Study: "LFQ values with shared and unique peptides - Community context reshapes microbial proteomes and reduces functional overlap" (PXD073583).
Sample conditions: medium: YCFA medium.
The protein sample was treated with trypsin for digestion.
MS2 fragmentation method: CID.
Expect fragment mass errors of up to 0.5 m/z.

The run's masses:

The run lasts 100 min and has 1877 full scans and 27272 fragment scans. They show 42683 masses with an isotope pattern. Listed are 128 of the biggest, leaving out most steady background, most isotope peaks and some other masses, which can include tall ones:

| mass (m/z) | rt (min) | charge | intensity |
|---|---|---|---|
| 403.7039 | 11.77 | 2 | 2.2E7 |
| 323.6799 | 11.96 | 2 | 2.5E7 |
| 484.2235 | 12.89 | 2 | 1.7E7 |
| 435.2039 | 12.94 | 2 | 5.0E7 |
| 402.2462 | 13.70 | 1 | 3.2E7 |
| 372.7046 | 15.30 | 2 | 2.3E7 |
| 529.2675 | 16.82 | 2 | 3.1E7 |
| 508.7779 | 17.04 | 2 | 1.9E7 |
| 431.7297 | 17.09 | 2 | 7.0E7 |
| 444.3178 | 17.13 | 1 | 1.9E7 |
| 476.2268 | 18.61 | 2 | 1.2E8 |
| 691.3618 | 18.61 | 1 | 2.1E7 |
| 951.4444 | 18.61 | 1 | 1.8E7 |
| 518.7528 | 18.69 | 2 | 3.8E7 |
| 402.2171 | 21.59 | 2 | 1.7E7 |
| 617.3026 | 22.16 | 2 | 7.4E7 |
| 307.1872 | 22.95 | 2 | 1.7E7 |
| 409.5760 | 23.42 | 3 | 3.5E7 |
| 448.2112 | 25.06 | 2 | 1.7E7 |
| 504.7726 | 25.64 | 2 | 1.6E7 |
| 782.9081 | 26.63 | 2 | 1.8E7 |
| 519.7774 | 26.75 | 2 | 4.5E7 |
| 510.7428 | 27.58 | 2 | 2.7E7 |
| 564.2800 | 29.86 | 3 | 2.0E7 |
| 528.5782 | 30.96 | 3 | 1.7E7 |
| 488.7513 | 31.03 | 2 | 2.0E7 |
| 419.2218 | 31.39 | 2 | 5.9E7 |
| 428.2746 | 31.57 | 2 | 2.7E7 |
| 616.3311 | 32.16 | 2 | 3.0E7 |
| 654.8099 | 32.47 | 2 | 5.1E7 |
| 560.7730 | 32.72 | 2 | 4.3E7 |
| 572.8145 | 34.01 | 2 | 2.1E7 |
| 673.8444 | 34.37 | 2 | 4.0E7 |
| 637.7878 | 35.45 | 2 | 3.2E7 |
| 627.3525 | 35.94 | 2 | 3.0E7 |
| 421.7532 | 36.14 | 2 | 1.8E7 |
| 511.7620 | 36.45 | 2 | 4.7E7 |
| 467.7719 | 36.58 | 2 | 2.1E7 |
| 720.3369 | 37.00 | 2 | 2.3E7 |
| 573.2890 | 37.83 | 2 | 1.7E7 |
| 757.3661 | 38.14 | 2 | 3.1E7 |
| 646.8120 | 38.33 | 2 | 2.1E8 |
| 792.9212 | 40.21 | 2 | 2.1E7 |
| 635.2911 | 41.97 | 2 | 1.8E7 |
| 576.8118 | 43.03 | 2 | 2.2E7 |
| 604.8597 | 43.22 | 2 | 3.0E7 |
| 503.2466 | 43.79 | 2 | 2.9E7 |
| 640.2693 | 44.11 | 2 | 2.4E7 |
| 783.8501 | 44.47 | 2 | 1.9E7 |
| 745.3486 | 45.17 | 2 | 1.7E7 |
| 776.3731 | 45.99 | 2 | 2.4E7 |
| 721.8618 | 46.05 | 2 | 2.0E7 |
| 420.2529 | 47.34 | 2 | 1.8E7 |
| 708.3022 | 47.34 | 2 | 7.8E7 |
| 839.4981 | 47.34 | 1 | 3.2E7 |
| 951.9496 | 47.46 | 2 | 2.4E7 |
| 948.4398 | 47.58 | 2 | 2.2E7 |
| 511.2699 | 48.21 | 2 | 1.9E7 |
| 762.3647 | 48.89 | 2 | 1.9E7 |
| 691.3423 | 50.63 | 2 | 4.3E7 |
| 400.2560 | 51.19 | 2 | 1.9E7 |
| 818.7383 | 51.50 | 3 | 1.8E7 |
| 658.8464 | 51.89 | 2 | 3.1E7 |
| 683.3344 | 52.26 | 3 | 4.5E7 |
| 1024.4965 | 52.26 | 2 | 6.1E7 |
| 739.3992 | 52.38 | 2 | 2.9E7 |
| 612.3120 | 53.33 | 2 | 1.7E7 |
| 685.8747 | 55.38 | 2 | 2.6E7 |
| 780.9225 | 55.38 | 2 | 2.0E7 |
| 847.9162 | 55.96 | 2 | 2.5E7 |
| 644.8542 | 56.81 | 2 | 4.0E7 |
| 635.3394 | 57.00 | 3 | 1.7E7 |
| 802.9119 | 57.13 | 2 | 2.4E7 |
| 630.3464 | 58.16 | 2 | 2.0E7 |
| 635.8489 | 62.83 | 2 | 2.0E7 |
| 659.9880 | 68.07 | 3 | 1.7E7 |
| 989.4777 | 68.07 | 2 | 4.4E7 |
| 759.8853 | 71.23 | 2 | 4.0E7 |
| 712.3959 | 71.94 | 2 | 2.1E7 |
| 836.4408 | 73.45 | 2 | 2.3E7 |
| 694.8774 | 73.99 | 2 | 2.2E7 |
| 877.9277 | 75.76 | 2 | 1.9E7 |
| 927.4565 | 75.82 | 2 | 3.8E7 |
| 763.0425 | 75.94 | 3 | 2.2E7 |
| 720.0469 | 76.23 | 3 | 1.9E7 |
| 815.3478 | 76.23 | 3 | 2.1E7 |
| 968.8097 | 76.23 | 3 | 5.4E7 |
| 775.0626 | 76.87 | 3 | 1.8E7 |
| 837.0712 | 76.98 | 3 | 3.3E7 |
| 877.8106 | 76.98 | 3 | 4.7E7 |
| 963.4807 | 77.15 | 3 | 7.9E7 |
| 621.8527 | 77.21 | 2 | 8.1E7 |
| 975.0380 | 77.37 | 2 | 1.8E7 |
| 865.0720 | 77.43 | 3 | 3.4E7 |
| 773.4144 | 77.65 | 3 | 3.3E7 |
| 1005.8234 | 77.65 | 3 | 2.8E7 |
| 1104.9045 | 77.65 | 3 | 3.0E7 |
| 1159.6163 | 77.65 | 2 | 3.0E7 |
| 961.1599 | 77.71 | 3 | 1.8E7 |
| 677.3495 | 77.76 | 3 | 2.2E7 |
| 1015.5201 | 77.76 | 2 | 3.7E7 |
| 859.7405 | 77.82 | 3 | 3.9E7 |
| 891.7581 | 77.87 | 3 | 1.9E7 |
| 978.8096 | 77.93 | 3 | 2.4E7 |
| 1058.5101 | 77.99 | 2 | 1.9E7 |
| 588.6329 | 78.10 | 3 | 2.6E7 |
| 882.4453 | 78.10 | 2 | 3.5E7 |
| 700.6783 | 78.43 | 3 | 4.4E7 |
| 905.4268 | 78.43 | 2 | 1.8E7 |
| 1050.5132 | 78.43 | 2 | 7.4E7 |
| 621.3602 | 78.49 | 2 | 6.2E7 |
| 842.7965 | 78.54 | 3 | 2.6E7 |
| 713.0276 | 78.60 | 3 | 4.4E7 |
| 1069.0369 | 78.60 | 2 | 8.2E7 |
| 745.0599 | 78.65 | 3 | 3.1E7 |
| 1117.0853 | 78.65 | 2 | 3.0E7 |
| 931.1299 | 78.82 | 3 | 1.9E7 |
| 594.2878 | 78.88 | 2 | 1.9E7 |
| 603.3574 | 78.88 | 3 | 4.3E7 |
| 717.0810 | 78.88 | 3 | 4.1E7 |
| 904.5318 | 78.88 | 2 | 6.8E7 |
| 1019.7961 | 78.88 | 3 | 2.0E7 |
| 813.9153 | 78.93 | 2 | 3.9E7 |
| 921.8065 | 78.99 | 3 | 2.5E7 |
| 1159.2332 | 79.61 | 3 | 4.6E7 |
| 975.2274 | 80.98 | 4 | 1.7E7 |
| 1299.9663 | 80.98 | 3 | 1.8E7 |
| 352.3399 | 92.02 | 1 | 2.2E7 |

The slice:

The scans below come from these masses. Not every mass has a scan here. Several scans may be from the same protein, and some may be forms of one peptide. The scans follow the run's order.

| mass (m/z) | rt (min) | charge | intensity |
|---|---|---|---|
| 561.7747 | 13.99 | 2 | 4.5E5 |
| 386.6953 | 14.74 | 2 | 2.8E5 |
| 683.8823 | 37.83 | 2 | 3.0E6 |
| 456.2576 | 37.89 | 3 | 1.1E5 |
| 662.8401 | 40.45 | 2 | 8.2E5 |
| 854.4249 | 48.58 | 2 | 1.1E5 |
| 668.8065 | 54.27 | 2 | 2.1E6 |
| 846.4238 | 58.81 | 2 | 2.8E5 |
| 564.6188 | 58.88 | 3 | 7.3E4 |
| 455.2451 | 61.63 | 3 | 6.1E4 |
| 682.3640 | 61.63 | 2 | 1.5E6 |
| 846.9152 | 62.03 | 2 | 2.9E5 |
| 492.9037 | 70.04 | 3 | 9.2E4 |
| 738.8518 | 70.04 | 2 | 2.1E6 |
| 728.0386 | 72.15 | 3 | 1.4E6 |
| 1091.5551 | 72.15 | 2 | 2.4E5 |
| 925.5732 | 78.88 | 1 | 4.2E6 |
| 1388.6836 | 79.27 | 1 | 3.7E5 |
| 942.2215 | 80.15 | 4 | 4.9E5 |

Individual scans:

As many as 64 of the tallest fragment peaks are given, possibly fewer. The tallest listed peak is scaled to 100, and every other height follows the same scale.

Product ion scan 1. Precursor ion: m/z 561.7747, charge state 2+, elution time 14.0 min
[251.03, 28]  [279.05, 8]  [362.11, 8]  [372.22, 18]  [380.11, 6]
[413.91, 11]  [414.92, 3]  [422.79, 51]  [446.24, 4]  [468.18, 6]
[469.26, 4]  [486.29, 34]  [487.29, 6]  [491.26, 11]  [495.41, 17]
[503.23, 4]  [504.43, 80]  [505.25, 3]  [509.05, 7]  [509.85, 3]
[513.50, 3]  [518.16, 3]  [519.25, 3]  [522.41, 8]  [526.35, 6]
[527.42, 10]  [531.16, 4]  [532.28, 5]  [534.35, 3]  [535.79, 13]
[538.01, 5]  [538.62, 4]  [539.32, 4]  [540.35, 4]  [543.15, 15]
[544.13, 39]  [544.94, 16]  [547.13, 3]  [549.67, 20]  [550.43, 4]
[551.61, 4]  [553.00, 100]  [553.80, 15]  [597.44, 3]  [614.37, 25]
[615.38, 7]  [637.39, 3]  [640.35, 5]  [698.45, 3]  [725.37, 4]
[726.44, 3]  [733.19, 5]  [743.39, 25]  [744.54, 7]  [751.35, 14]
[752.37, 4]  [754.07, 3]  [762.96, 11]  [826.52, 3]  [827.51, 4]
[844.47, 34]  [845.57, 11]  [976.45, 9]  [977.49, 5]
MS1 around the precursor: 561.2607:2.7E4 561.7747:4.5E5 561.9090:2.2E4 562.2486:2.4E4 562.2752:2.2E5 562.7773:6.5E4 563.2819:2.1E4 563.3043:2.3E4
Labelled peaks: y3 +PQK at 372.22 | y4 +N at 486.29 | y5 +K at 614.37 | y6 +E at 743.39 | y7 +T at 844.47 | y7²⁺ at 422.79 | y8²⁺ +Y at 504.43 | b2 +DY at 279.05 | b3 +T at 380.11 | b5 +EK at 637.39 | b6 +N at 751.35 | b8 +PQ at 976.45 | y6-H2O at 725.37 | y7-H2O at 826.52 | y7-NH3 at 827.51 | y7-H2O²⁺ at 413.91 | y8-H2O²⁺ at 495.41 | b3-H2O at 362.11 | b4-H2O at 491.26 | a2 at 251.03 | prec-H2O²⁺ at 553.00 | y4 isotope at 487.29 | y5 isotope at 615.38 | y6 isotope at 744.54 | b6 isotope at 752.37 | y7 isotope at 845.57 | b8 isotope at 977.49
Candidates, best first:
1) DYTEKNPQK 0.99

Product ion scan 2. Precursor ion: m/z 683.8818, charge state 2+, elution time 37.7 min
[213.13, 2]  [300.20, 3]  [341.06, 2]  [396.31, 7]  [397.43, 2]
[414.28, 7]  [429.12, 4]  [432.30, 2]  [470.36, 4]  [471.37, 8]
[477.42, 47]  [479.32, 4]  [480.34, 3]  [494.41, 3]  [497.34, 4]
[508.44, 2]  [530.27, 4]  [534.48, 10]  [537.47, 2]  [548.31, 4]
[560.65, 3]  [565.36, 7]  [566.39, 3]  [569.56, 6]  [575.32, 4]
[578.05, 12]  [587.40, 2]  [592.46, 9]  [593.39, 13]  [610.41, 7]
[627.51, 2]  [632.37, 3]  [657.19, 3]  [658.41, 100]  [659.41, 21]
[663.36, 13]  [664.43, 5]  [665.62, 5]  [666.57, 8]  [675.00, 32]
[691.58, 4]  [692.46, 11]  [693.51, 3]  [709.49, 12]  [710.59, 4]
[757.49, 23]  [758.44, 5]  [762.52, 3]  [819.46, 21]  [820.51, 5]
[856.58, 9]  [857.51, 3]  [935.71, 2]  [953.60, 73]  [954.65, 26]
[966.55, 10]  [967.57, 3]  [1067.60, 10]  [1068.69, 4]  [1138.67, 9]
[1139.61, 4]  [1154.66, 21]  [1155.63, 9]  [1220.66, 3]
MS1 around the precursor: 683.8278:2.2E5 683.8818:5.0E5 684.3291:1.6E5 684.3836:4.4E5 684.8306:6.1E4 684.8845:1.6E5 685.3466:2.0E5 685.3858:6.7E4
Labelled peaks: y4 at 432.30 | y6 +PE at 658.41 | y7 +V at 757.49 | y8 +V at 856.58 | y9 +P at 953.60 | y9²⁺ at 477.42 | y10 +N at 1067.60 | y10²⁺ at 534.48 | y11 +S at 1154.66 | y11²⁺ at 578.05 | y12²⁺ +V at 627.51 | b2 +LV at 213.13 | b3 +S at 300.20 | b6 +NPV at 610.41 | b7 +V at 709.49 | b12 at 1220.66 | b4-H2O at 396.31 | b5-NH3 at 494.41 | b6-H2O at 592.46 | b6-NH3 at 593.39 | b7-H2O at 691.58 | b7-NH3 at 692.46 | prec-H2O²⁺ at 675.00 | b4-H2O isotope at 397.43 | y6 isotope at 659.41 | b7-NH3 isotope at 693.51 | b7 isotope at 710.59 | y7 isotope at 758.44 | y8 isotope at 857.51 | y9 isotope at 954.65 | y10 isotope at 1068.69 | y11 isotope at 1155.63
Candidates, best first:
1) LVSNPVVPEEGVK 0.99

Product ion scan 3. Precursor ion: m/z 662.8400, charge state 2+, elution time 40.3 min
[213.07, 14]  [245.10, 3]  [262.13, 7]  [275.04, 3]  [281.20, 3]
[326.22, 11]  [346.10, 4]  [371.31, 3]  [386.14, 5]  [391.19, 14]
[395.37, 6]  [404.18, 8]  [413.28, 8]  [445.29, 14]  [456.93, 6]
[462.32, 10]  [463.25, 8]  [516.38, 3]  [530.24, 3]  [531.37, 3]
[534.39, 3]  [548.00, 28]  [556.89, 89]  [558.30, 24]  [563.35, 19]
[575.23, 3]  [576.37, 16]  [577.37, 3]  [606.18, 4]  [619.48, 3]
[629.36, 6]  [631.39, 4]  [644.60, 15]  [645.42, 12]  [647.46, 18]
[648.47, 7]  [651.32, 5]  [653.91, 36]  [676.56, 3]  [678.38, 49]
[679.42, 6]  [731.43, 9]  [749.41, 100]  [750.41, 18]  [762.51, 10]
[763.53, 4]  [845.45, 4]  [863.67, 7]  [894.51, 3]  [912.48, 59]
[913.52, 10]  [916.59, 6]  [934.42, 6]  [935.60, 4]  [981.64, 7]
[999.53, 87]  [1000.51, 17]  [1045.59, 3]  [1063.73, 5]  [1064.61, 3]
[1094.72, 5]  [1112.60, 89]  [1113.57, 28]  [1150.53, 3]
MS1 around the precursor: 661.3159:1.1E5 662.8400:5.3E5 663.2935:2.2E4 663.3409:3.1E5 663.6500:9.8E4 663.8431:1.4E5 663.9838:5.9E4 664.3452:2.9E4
Labelled peaks: y2 +SR at 262.13 | y3 +E at 391.19 | y4 +A at 462.32 | y5 +T at 563.35 | y6 +D at 678.38 | y7 +A at 749.41 | y8 +Y at 912.48 | y8²⁺ at 456.93 | y9 +S at 999.53 | y10 +I at 1112.60 | y10²⁺ at 556.89 | b3 +IVI at 326.22 | b4 +S at 413.28 | b5 +Y at 576.37 | b6 +A at 647.46 | b7 +D at 762.51 | b9 +TA at 934.42 | b10 +E at 1063.73 | b11 +S at 1150.53 | y2-NH3 at 245.10 | y4-NH3 at 445.29 | y7-H2O at 731.43 | y8-H2O at 894.51 | y10-H2O²⁺ at 548.00 | b4-H2O at 395.37 | b5-H2O at 558.30 | b6-H2O at 629.36 | b8-H2O at 845.45 | b9-H2O at 916.59 | b10-H2O at 1045.59 | a6 at 619.48 | prec-H2O²⁺ at 653.91 | b5 isotope at 577.37 | b6 isotope at 648.47 | y6 isotope at 679.42 | y7 isotope at 750.41 | b7 isotope at 763.53 | y8 isotope at 913.52 | b9 isotope at 935.60 | y9 isotope at 1000.51 | b10 isotope at 1064.61 | y10 isotope at 1113.57
Candidates, best first:
1) IVISYADTAESR 0.99

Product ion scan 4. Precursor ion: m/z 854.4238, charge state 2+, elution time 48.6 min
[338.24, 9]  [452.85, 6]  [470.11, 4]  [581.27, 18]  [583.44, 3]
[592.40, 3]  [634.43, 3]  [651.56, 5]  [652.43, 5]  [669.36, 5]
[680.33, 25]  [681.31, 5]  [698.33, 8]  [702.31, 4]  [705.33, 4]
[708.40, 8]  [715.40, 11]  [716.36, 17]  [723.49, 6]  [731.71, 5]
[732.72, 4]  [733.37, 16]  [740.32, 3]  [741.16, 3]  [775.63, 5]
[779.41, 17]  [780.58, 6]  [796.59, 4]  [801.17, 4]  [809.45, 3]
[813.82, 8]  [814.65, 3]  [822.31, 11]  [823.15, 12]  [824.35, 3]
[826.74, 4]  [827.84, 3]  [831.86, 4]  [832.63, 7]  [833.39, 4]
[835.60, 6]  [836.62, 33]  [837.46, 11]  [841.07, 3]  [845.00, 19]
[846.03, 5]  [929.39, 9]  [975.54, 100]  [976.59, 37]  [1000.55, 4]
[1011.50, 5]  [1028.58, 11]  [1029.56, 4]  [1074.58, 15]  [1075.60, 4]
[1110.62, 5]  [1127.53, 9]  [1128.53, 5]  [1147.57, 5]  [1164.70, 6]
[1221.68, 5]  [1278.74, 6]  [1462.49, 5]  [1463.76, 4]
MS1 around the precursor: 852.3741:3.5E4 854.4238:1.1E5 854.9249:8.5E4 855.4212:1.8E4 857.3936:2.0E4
Labelled peaks: y2 +YR at 338.24 | y4 +QD at 581.27 | y5 +V at 680.33 | y6 +V at 779.41 | y8 +PV at 975.54 | y9 +V at 1074.58 | y10 +M[+15.9949] at 1221.68 | y11 +G at 1278.74 | b7 at 733.37 | b9 +PV at 929.39 | b10 +V at 1028.58 | b11 +V at 1127.53 | b5-NH3 at 470.11 | b7-H2O at 715.40 | b7-NH3 at 716.36 | b10-NH3 at 1011.50 | b11-NH3 at 1110.62 | a7 at 705.33 | a10 at 1000.55 | y5 isotope at 681.31 | y6 isotope at 780.58 | y8 isotope at 976.59 | b10 isotope at 1029.56 | y9 isotope at 1075.60 | b11 isotope at 1128.53
Candidates, best first:
1) LDSNGM[+15.9949]VPVVVQDYR 0.99

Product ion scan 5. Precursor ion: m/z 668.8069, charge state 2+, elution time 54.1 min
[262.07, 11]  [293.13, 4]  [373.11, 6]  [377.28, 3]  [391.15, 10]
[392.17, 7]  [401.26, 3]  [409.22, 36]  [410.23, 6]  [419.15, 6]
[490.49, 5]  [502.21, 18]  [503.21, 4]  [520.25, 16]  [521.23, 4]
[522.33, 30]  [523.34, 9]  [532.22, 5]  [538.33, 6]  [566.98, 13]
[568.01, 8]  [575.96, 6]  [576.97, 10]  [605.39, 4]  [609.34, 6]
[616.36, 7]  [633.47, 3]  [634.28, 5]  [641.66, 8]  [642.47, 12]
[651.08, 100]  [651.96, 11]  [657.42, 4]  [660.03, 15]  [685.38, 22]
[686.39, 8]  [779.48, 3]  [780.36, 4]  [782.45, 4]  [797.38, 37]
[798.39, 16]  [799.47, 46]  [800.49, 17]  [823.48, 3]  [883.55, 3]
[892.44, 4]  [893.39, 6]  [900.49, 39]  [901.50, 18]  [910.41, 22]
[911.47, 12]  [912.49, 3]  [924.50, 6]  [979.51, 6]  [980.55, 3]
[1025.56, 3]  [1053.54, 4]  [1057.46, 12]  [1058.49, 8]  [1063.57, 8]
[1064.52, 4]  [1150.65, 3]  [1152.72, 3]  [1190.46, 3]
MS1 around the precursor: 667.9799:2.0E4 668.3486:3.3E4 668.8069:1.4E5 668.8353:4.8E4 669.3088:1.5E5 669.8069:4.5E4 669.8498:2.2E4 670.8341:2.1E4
Labelled peaks: y2 +DK at 262.07 | y3 +F at 409.22 | y4 +L at 522.33 | y5 +Y at 685.38 | y6 +N at 799.47 | y7 +T at 900.49 | y8 +Y at 1063.57 | y9 +S at 1150.65 | y9²⁺ at 575.96 | b5 at 538.33 | y6-NH3 at 782.45 | y9-H2O²⁺ at 566.98 | b4-H2O at 419.15 | b5-H2O at 520.25 | b6-H2O at 634.28 | b7-H2O at 797.38 | b8-H2O at 910.41 | b9-H2O at 1057.46 | y3-H2O or y6-H2O²⁺ at 391.15 | prec-H2O²⁺ at 660.03 | y3 isotope at 410.23 | b5-H2O isotope at 521.23 | y4 isotope at 523.34 | y5 isotope at 686.39 | b7-H2O isotope at 798.39 | y6 isotope at 800.49 | y7 isotope at 901.50 | b8-H2O isotope at 911.47 | y8 isotope at 1064.52
Candidates, best first:
1) EGSYTNYLFDK 0.99

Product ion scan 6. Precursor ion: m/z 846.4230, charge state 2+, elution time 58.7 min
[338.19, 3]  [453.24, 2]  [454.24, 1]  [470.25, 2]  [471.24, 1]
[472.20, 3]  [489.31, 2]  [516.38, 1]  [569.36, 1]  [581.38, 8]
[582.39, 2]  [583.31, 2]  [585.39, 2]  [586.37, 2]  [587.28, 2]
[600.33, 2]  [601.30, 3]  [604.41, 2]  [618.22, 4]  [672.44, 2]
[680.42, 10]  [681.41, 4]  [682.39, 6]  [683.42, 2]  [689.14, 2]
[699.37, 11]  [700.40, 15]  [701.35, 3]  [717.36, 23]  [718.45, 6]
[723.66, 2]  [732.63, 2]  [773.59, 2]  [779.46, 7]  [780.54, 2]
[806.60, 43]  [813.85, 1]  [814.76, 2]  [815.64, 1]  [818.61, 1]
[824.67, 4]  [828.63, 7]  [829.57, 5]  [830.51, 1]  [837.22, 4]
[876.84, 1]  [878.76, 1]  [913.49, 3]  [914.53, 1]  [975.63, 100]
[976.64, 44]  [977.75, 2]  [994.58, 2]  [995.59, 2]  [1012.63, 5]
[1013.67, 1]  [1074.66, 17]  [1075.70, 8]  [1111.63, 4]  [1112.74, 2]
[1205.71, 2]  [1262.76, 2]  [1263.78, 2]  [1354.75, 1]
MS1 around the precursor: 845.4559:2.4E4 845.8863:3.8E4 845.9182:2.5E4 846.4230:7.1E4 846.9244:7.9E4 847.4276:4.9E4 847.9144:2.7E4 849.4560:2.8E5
Relative to scan 4, this peptide measures about 16.00 Da lighter. Shared peaks include that scan's y2, y4, y5, y6, y8 and y9. Moved by the same mass: that scan's b7 to 717.36, b9 to 913.49, b10 to 1012.63, b11 to 1111.63, y11 to 1262.76.
Labelled peaks: y2 +YR at 338.19 | y4 +QD at 581.38 | y5 +V at 680.42 | y6 +V at 779.46 | y8 +PV at 975.63 | y9 +V at 1074.66 | y11 +GM at 1262.76 | y13²⁺ +SN at 732.63 | b6 at 618.22 | b7 +V at 717.36 | b9 +PV at 913.49 | b10 +V at 1012.63 | b11 +V at 1111.63 | b13 +QD at 1354.75 | b6-H2O at 600.33 | b6-NH3 at 601.30 | b7-H2O at 699.37 | b7-NH3 at 700.40 | y4 isotope at 582.39 | y5 isotope at 681.41 | b7-NH3 isotope at 701.35 | b7 isotope at 718.45 | y6 isotope at 780.54 | b9 isotope at 914.53 | y8 isotope at 976.64 | b10 isotope at 1013.67 | y9 isotope at 1075.70 | b11 isotope at 1112.74 | y11 isotope at 1263.78
Candidates, best first:
1) LDSNGMVPVVVQDYR 0.99

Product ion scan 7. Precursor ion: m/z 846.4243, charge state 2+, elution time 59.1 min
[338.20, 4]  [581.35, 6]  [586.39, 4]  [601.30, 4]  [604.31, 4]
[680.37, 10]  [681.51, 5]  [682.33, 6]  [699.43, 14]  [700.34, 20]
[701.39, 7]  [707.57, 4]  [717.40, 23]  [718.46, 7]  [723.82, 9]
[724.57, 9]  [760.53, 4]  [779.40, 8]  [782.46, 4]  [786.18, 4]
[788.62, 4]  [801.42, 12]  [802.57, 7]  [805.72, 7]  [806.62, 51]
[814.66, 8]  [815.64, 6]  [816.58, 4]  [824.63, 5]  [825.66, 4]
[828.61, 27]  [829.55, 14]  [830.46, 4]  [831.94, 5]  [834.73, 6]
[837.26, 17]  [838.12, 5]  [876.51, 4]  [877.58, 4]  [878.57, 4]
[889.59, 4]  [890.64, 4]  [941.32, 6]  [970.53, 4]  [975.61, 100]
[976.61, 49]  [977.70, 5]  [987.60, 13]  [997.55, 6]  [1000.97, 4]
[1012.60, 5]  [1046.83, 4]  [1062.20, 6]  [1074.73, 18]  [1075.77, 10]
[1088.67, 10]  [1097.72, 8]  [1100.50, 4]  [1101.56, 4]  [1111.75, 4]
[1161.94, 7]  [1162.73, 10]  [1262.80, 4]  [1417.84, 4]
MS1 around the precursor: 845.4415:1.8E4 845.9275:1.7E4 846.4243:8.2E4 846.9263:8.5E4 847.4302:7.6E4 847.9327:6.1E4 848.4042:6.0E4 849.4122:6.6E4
Same precursor as scan 6 and at about the same time. Recurring here: scan 6's b11, y2, y4, y5, y6, y8, y9 and y11.
Labelled peaks: y2 +YR at 338.20 | y4 +QD at 581.35 | y5 +V at 680.37 | y6 +V at 779.40 | y8 +PV at 975.61 | y9 +V at 1074.73 | y11 +GM at 1262.80 | b7 at 717.40 | b8 +P at 814.66 | b10 +VV at 1012.60 | b11 +V at 1111.75 | b6-NH3 at 601.30 | b7-H2O at 699.43 | b7-NH3 at 700.34 | prec-H2O²⁺ at 837.26 | y5 isotope at 681.51 | b7-NH3 isotope at 701.39 | b7 isotope at 718.46 | y8 isotope at 976.61 | y9 isotope at 1075.77
Candidates, best first:
1) LDSNGMVPVVVQDYR 0.99

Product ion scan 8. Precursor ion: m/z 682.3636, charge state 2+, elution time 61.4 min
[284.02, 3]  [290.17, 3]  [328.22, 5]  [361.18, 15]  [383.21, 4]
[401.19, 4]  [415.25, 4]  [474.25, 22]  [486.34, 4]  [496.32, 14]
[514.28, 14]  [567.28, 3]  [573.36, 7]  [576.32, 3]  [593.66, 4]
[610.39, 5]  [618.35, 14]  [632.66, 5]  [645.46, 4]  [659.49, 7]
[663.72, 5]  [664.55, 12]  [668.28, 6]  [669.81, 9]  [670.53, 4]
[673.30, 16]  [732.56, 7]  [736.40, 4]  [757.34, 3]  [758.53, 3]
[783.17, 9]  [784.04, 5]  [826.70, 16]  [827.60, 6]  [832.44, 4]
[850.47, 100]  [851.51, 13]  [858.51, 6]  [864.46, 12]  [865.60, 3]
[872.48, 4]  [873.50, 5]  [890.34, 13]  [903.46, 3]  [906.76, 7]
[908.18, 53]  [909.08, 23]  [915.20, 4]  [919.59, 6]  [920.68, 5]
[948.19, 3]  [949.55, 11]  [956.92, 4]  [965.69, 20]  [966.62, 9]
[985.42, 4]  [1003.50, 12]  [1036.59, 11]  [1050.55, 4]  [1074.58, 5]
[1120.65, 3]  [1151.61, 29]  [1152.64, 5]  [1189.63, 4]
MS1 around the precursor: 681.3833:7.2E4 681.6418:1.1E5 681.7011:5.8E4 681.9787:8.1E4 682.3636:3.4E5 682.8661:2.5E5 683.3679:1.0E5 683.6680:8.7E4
Labelled peaks: y2 +DR at 290.17 | y3 +A at 361.18 | y4 +I at 474.25 | y5 +V at 573.36 | y7 +YN at 850.47 | y8 +V at 949.55 | y9 +S at 1036.59 | y10 +D at 1151.61 | y10²⁺ at 576.32 | b3 +VLD at 328.22 | b4 +S at 415.25 | b5 +V at 514.28 | b8 +YNV at 890.34 | b9 +I at 1003.50 | b10 +A at 1074.58 | b11 +D at 1189.63 | y7-H2O at 832.44 | b5-H2O at 496.32 | b8-H2O at 872.48 | b8-NH3 at 873.50 | a5 at 486.34 | prec-H2O²⁺ at 673.30 | y7 isotope at 851.51 | y10 isotope at 1152.64
Candidates, best first:
1) VLDSVYNVIADR 0.99

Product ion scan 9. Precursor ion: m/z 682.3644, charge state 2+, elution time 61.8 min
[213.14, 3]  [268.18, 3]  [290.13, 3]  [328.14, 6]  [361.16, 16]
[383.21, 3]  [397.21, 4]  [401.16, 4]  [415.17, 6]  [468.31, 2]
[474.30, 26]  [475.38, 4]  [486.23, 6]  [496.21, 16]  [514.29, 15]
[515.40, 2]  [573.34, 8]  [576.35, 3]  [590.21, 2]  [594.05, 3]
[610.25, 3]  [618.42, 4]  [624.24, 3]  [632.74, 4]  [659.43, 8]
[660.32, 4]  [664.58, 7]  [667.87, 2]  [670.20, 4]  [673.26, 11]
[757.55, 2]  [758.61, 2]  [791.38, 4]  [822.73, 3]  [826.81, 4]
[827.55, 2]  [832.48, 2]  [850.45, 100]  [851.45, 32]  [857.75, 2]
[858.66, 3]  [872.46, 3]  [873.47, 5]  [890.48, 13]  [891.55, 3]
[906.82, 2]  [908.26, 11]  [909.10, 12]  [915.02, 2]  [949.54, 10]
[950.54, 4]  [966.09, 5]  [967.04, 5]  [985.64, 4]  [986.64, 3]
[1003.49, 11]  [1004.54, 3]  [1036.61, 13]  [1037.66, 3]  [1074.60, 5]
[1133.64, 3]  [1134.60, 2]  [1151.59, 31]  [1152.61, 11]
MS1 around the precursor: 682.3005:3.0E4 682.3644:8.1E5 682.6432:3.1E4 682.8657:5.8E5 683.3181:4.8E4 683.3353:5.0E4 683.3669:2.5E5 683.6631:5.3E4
The same precursor as scan 8 and at about the same time. Recurring here: scan 8's y3, y4, y5, y7, y8, y9, y10 and y10²⁺.
Labelled peaks: y2 +DR at 290.13 | y3 +A at 361.16 | y4 +I at 474.30 | y5 +V at 573.34 | y7 +YN at 850.45 | y8 +V at 949.54 | y9 +S at 1036.61 | y10 +D at 1151.59 | y10²⁺ at 576.35 | b2 +VL at 213.14 | b3 +D at 328.14 | b4 +S at 415.17 | b5 +V at 514.29 | b7 +YN at 791.38 | b8 +V at 890.48 | b9 +I at 1003.49 | b10 +A at 1074.60 | y7-H2O at 832.48 | y10-H2O at 1133.64 | b4-H2O at 397.21 | b5-H2O at 496.21 | b6-H2O at 659.43 | b8-H2O at 872.46 | b8-NH3 at 873.47 | a5 at 486.23 | prec-H2O²⁺ at 673.26 | b5 isotope at 515.40 | b6-H2O isotope at 660.32 | y7 isotope at 851.45 | b8 isotope at 891.55 | y8 isotope at 950.54 | b9 isotope at 1004.54 | y9 isotope at 1037.66 | y10 isotope at 1152.61
Candidates, best first:
1) VLDSVYNVIADR 0.99

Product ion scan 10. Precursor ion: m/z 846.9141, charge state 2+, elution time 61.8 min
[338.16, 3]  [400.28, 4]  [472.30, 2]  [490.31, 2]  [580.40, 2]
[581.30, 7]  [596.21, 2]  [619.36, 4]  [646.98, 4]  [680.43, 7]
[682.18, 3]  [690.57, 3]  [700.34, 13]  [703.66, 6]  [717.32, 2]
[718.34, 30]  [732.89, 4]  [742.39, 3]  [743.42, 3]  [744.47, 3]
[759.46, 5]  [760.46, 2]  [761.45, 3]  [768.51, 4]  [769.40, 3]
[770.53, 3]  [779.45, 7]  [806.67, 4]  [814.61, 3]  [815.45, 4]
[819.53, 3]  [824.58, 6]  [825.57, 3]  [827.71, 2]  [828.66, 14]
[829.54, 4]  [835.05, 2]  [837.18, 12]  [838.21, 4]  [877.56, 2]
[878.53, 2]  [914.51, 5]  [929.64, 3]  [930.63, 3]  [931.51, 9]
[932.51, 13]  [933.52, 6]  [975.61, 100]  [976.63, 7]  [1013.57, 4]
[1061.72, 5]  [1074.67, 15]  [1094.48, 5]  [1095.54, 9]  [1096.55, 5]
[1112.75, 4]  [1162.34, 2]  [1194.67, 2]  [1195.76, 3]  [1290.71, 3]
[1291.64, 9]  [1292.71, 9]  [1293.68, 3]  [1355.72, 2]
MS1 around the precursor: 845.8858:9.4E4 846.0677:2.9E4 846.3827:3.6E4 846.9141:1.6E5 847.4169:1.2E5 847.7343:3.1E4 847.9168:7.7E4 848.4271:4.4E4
Compared with scan 7, the neutral mass is about 0.98 Da heavier. Shared peaks include scan 7's y2, y4, y5, y6, y8 and y9.
Labelled peaks: y2 +YR at 338.16 | y4 +QD at 581.30 | y5 +V at 680.43 | y6 +V at 779.45 | y8 +PV at 975.61 | y9 +V at 1074.67 | y13²⁺ at 732.89 | b6 at 619.36 | b7 +V at 718.34 | b8 +P at 815.45 | b9 +V at 914.51 | b10 +V at 1013.57 | b11 +V at 1112.75 | b13 +QD at 1355.72 | y6-H2O at 761.45 | b7-H2O at 700.34 | b11-NH3 at 1095.54 | y8 isotope at 976.63 | b11-NH3 isotope at 1096.55
Candidates, best first:
1) LDSN[+0.9840]GMVPVVVQDYR 0.95

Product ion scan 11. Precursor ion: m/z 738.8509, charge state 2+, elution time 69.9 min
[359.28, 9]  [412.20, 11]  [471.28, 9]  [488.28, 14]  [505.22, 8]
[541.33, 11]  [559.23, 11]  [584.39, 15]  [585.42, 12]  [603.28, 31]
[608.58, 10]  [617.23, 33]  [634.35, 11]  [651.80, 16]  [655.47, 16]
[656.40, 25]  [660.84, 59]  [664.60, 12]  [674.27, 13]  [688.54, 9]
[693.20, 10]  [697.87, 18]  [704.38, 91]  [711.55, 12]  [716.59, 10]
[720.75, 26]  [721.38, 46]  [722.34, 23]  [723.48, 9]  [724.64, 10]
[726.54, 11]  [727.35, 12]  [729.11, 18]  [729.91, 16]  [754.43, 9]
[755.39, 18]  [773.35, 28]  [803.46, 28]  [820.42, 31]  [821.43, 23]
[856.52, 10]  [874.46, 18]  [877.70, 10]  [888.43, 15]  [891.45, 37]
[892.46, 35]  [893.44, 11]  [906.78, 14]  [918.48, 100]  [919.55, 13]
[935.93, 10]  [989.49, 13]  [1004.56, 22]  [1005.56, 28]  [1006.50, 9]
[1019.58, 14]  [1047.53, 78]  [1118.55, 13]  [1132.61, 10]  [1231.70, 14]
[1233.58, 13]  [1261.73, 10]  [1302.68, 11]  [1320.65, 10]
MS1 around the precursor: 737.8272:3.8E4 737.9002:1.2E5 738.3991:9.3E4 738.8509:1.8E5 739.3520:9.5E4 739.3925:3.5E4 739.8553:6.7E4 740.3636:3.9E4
Labelled peaks: y3 +LAR at 359.28 | y4 +E at 488.28 | y5 +D at 603.28 | y6 +T at 704.38 | y7 +V at 803.46 | y8 +D at 918.48 | y9 +E at 1047.53 | y10 +W at 1233.58 | y10²⁺ at 617.23 | y11 +S at 1320.65 | y11²⁺ at 660.84 | b5 at 559.23 | b6 +D at 674.27 | b7 +V at 773.35 | b8 +T at 874.46 | b9 +D at 989.49 | b10 +E at 1118.55 | b11 +L at 1231.70 | b12 +A at 1302.68 | y4-NH3 at 471.28 | b4-H2O at 412.20 | b5-H2O at 541.33 | b7-H2O at 755.39 | y8 isotope at 919.55
Candidates, best first:
1) GVSWEDVTDELAR 0.99

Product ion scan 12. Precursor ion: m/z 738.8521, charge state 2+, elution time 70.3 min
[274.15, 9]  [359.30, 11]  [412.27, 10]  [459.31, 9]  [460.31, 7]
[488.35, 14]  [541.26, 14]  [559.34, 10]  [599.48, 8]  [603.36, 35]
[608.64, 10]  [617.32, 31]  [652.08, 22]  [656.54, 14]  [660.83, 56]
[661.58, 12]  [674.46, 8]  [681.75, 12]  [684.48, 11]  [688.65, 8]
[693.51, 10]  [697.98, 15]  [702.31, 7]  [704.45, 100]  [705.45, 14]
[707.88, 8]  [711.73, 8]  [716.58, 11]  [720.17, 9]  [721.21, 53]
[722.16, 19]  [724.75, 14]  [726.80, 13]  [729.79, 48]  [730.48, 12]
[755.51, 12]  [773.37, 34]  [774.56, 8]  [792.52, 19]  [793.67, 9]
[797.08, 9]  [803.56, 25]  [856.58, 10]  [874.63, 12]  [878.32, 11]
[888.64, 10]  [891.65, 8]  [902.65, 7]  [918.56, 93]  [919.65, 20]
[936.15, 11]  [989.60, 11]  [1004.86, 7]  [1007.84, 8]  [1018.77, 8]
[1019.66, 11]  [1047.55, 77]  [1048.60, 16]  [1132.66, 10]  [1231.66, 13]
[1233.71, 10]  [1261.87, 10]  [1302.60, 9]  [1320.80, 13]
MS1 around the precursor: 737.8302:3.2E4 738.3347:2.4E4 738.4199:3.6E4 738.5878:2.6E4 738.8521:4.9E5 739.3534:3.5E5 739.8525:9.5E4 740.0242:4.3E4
Same precursor as scan 11 and at about the same time. Shared peaks include scan 11's y6, y7, y8, y9, y10, y10²⁺, y11 and y11²⁺.
Labelled peaks: y3 +LAR at 359.30 | y4 +E at 488.35 | y5 +D at 603.36 | y6 +T at 704.45 | y7 +V at 803.56 | y8 +D at 918.56 | y9 +E at 1047.55 | y10 +W at 1233.71 | y10²⁺ at 617.32 | y11 +S at 1320.80 | y11²⁺ at 660.83 | b5 at 559.34 | b6 +D at 674.46 | b7 +V at 773.37 | b9 +TD at 989.60 | b11 +EL at 1231.66 | b12 +A at 1302.60 | b4-H2O at 412.27 | b5-H2O at 541.26 | b7-H2O at 755.51 | prec-H2O²⁺ at 729.79 | y6 isotope at 705.45 | b7 isotope at 774.56 | y8 isotope at 919.65 | y9 isotope at 1048.60
Candidates, best first:
1) GVSWEDVTDELAR 0.99

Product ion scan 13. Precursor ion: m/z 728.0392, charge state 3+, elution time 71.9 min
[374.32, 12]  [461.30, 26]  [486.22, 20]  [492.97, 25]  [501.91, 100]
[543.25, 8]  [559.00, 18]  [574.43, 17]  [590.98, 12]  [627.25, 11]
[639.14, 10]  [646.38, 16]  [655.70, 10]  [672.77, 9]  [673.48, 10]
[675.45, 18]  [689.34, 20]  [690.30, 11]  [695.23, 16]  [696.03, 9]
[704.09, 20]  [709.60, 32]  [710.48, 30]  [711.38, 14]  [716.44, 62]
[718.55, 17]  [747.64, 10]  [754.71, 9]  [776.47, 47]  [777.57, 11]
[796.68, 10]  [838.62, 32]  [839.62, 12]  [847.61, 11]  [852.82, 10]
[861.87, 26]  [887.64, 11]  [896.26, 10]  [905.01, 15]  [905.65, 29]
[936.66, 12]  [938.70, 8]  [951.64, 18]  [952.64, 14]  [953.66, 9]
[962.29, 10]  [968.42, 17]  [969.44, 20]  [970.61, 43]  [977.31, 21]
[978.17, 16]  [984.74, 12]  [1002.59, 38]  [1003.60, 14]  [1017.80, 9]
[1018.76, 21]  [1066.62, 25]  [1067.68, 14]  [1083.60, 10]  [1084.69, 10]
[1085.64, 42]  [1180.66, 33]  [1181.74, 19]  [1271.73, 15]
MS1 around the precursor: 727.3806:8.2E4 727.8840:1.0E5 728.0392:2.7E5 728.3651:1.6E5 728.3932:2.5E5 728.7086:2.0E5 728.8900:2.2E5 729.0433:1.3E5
Labelled peaks: y3 +NLK at 374.32 | y4 +S at 461.30 | y5 +L at 574.43 | y6 +D at 689.34 | y7 +S at 776.47 | y9 +PE at 1002.59 | y9²⁺ at 501.91 | y10²⁺ +N at 559.00 | y13²⁺ +YLD at 754.71 | b6 at 675.45 | b7 +Y at 838.62 | b8 +L at 951.64 | b9 +D at 1066.62 | b10 +N at 1180.66 | b10²⁺ at 590.98 | b12²⁺ +PE at 704.09 | b13²⁺ +S at 747.64 | b16²⁺ +DLS at 905.01 | b17²⁺ +N at 962.29 | b18²⁺ +L at 1018.76 | y6 isotope at 690.30 | y7 isotope at 777.57 | b7 isotope at 839.62 | y9 isotope at 1003.60 | b9 isotope at 1067.68 | b10 isotope at 1181.74
Candidates, best first:
1) DIPHIVYLDNPESDLSNLK 0.99

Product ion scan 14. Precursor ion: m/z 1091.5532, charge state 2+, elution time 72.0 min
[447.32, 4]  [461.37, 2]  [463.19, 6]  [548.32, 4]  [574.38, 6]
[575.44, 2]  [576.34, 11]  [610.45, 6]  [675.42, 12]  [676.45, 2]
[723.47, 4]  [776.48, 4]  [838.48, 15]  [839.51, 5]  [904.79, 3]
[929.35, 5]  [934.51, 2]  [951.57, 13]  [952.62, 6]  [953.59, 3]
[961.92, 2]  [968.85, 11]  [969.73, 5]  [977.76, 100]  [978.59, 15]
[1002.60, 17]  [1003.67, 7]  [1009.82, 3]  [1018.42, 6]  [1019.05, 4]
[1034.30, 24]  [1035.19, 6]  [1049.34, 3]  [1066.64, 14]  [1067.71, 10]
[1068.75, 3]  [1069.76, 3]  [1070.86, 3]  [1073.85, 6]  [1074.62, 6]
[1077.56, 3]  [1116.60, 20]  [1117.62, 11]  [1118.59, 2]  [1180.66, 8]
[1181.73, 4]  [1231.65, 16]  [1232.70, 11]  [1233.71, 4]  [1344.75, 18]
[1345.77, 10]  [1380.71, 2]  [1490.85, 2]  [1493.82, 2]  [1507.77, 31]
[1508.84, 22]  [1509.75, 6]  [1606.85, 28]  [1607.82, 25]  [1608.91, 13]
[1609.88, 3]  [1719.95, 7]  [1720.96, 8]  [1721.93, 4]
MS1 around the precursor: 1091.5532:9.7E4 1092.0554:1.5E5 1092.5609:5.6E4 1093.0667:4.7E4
The same neutral mass as scan 13, in a different charge state and at about the same time. Shared peaks include scan 13's b7, b8, b9, b10, y4, y5, y7 and y9.
Labelled peaks: y4 at 461.37 | y5 +L at 574.38 | y7 +SD at 776.48 | y9 +PE at 1002.60 | y10 +N at 1116.60 | y11 +D at 1231.65 | y12 +L at 1344.75 | y13 +Y at 1507.77 | y14 +V at 1606.85 | y15 +I at 1719.95 | y17²⁺ +PH at 977.76 | y18²⁺ +I at 1034.30 | b4 at 463.19 | b5 +I at 576.34 | b6 +V at 675.42 | b7 +Y at 838.48 | b8 +L at 951.57 | b9 +D at 1066.64 | b10 +N at 1180.66 | b13 +PES at 1493.82 | b15 +DL at 1721.93 | y13-NH3 at 1490.85 | b8-NH3 at 934.51 | a5 at 548.32 | y5 isotope at 575.44 | b6 isotope at 676.45 | b7 isotope at 839.51 | b8 isotope at 952.62 | y9 isotope at 1003.67 | b9 isotope at 1067.71 | y10 isotope at 1117.62 | b10 isotope at 1181.73 | y11 isotope at 1232.70 | y12 isotope at 1345.77 | y13 isotope at 1508.84 | y14 isotope at 1607.82 | y15 isotope at 1720.96
Candidates, best first:
1) DIPHIVYLDNPESDLSNLK 0.99

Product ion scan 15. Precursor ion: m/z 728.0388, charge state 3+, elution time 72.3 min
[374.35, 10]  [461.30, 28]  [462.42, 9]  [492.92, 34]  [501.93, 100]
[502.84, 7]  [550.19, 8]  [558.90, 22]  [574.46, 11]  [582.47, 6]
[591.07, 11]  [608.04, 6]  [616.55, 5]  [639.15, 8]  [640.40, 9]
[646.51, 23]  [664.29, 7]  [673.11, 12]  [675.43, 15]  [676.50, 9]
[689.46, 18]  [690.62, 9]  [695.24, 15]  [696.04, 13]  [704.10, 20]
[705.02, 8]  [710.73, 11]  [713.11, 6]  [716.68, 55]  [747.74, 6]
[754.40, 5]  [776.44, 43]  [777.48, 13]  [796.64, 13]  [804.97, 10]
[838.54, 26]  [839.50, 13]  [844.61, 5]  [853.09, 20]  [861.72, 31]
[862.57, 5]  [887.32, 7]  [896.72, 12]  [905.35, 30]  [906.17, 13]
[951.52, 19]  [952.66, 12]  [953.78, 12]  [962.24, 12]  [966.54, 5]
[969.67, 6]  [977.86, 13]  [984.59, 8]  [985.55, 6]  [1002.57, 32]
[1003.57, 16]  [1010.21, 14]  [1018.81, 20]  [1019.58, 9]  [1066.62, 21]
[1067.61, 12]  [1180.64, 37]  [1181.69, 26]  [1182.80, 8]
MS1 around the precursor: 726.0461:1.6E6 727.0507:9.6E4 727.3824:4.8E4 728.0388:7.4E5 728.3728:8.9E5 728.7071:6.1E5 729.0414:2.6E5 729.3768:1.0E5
The same precursor as scan 13 and at about the same time. The peaks in common include that scan's y4, y5, y6, y7, y9, y9²⁺, y10²⁺ and y13²⁺.
Labelled peaks: y3 +NLK at 374.35 | y4 +S at 461.30 | y5 +L at 574.46 | y6 +D at 689.46 | y7 +S at 776.44 | y9 +PE at 1002.57 | y9²⁺ at 501.93 | y10²⁺ +N at 558.90 | y11²⁺ +D at 616.55 | y12²⁺ +L at 673.11 | y13²⁺ +Y at 754.40 | y17²⁺ at 977.86 | b6 at 675.43 | b7 +Y at 838.54 | b8 +L at 951.52 | b9 +D at 1066.62 | b10 +N at 1180.64 | b10²⁺ at 591.07 | b12²⁺ +PE at 704.10 | b14²⁺ +SD at 804.97 | b15²⁺ +L at 861.72 | b17²⁺ +SN at 962.24 | b18²⁺ +L at 1018.81 | y9-H2O²⁺ at 492.92 | y8 or b16²⁺ at 905.35 | y4 isotope at 462.42 | y6 isotope at 690.62 | y7 isotope at 777.48 | b7 isotope at 839.50 | b8 isotope at 952.66 | y9 isotope at 1003.57 | b9 isotope at 1067.61 | b10 isotope at 1181.69
Candidates, best first:
1) DIPHIVYLDNPESDLSNLK 0.99

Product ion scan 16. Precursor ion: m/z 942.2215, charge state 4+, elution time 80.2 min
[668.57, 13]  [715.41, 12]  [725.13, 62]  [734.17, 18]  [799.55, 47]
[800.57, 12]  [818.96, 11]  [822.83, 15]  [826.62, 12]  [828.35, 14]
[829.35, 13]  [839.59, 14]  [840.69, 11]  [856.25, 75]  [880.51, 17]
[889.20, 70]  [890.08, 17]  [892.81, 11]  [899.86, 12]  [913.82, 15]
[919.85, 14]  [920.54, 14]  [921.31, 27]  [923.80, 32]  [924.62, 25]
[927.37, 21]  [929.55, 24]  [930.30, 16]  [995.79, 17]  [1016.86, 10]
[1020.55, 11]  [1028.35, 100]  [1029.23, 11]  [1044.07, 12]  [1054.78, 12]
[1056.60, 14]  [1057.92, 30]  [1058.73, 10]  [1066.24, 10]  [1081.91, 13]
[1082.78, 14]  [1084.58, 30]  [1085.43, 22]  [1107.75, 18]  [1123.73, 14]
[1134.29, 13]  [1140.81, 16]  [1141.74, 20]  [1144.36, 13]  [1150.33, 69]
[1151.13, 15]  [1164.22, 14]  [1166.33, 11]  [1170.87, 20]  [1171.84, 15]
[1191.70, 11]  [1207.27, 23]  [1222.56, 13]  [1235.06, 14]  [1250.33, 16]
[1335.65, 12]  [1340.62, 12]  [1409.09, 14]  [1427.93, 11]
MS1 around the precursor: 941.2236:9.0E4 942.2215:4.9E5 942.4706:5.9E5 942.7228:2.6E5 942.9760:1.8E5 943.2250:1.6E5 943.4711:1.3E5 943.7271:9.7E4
Labelled peaks: y12 at 1222.56 | y18²⁺ at 889.20 | y20²⁺ +FM at 1028.35 | y21²⁺ +I at 1084.58 | y22²⁺ +M at 1150.33 | y24²⁺ +SL at 1250.33 | b9 at 839.59 | b16²⁺ at 799.55 | b17²⁺ +I at 856.25 | b18²⁺ +F at 929.55 | b14-H2O at 1335.65
Candidates, best first:
1) IVADNAAAINELASLMIFMPESAAVDGLNSNAGFAEK with an M+1 precursor 0.85

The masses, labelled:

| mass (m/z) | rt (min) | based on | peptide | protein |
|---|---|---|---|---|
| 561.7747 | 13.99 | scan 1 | DYTEKNPQK | hisI |
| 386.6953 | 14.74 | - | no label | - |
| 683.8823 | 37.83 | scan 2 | LVSNPVVPEEGVK | hisI |
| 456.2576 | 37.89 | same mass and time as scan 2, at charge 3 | LVSNPVVPEEGVK | hisI |
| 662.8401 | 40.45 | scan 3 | IVISYADTAESR | hisI |
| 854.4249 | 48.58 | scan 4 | LDSNGM[+15.9949]VPVVVQDYR | hisI |
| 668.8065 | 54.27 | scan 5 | EGSYTNYLFDK | hisI |
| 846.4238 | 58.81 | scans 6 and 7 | LDSNGMVPVVVQDYR | hisI |
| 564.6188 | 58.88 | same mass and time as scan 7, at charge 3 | LDSNGMVPVVVQDYR | hisI |
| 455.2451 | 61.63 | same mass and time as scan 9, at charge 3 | VLDSVYNVIADR | hisI |
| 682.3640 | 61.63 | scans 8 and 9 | VLDSVYNVIADR | hisI |
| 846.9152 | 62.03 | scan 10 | LDSN[+0.9840]GMVPVVVQDYR | hisI |
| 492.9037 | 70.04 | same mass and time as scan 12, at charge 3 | GVSWEDVTDELAR | hisI |
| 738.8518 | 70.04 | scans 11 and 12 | GVSWEDVTDELAR | hisI |
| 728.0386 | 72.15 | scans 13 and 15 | DIPHIVYLDNPESDLSNLK | hisI |
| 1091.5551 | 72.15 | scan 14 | DIPHIVYLDNPESDLSNLK | hisI |
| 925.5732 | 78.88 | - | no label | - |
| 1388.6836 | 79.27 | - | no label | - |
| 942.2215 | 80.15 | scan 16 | IVADNAAAINELASLMIFMPESAAVDGLNSNAGFAEK with an M+1 precursor | hisI |

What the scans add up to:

- Scans 1, 2, 3, 4, 5, 6, 7, 8, 9, 10, 11, 12, 13, 14, 15 and 16: 9 peptides of Histidine biosynthesis bifunctional protein HisIE (hisI, A0A1M5ZGB8, Butyrivibrio fibrisolvens). These scans cover residues 123-134, 136-204, 259-273, 359-379, 385-395 and 442-454 of its 455 residues.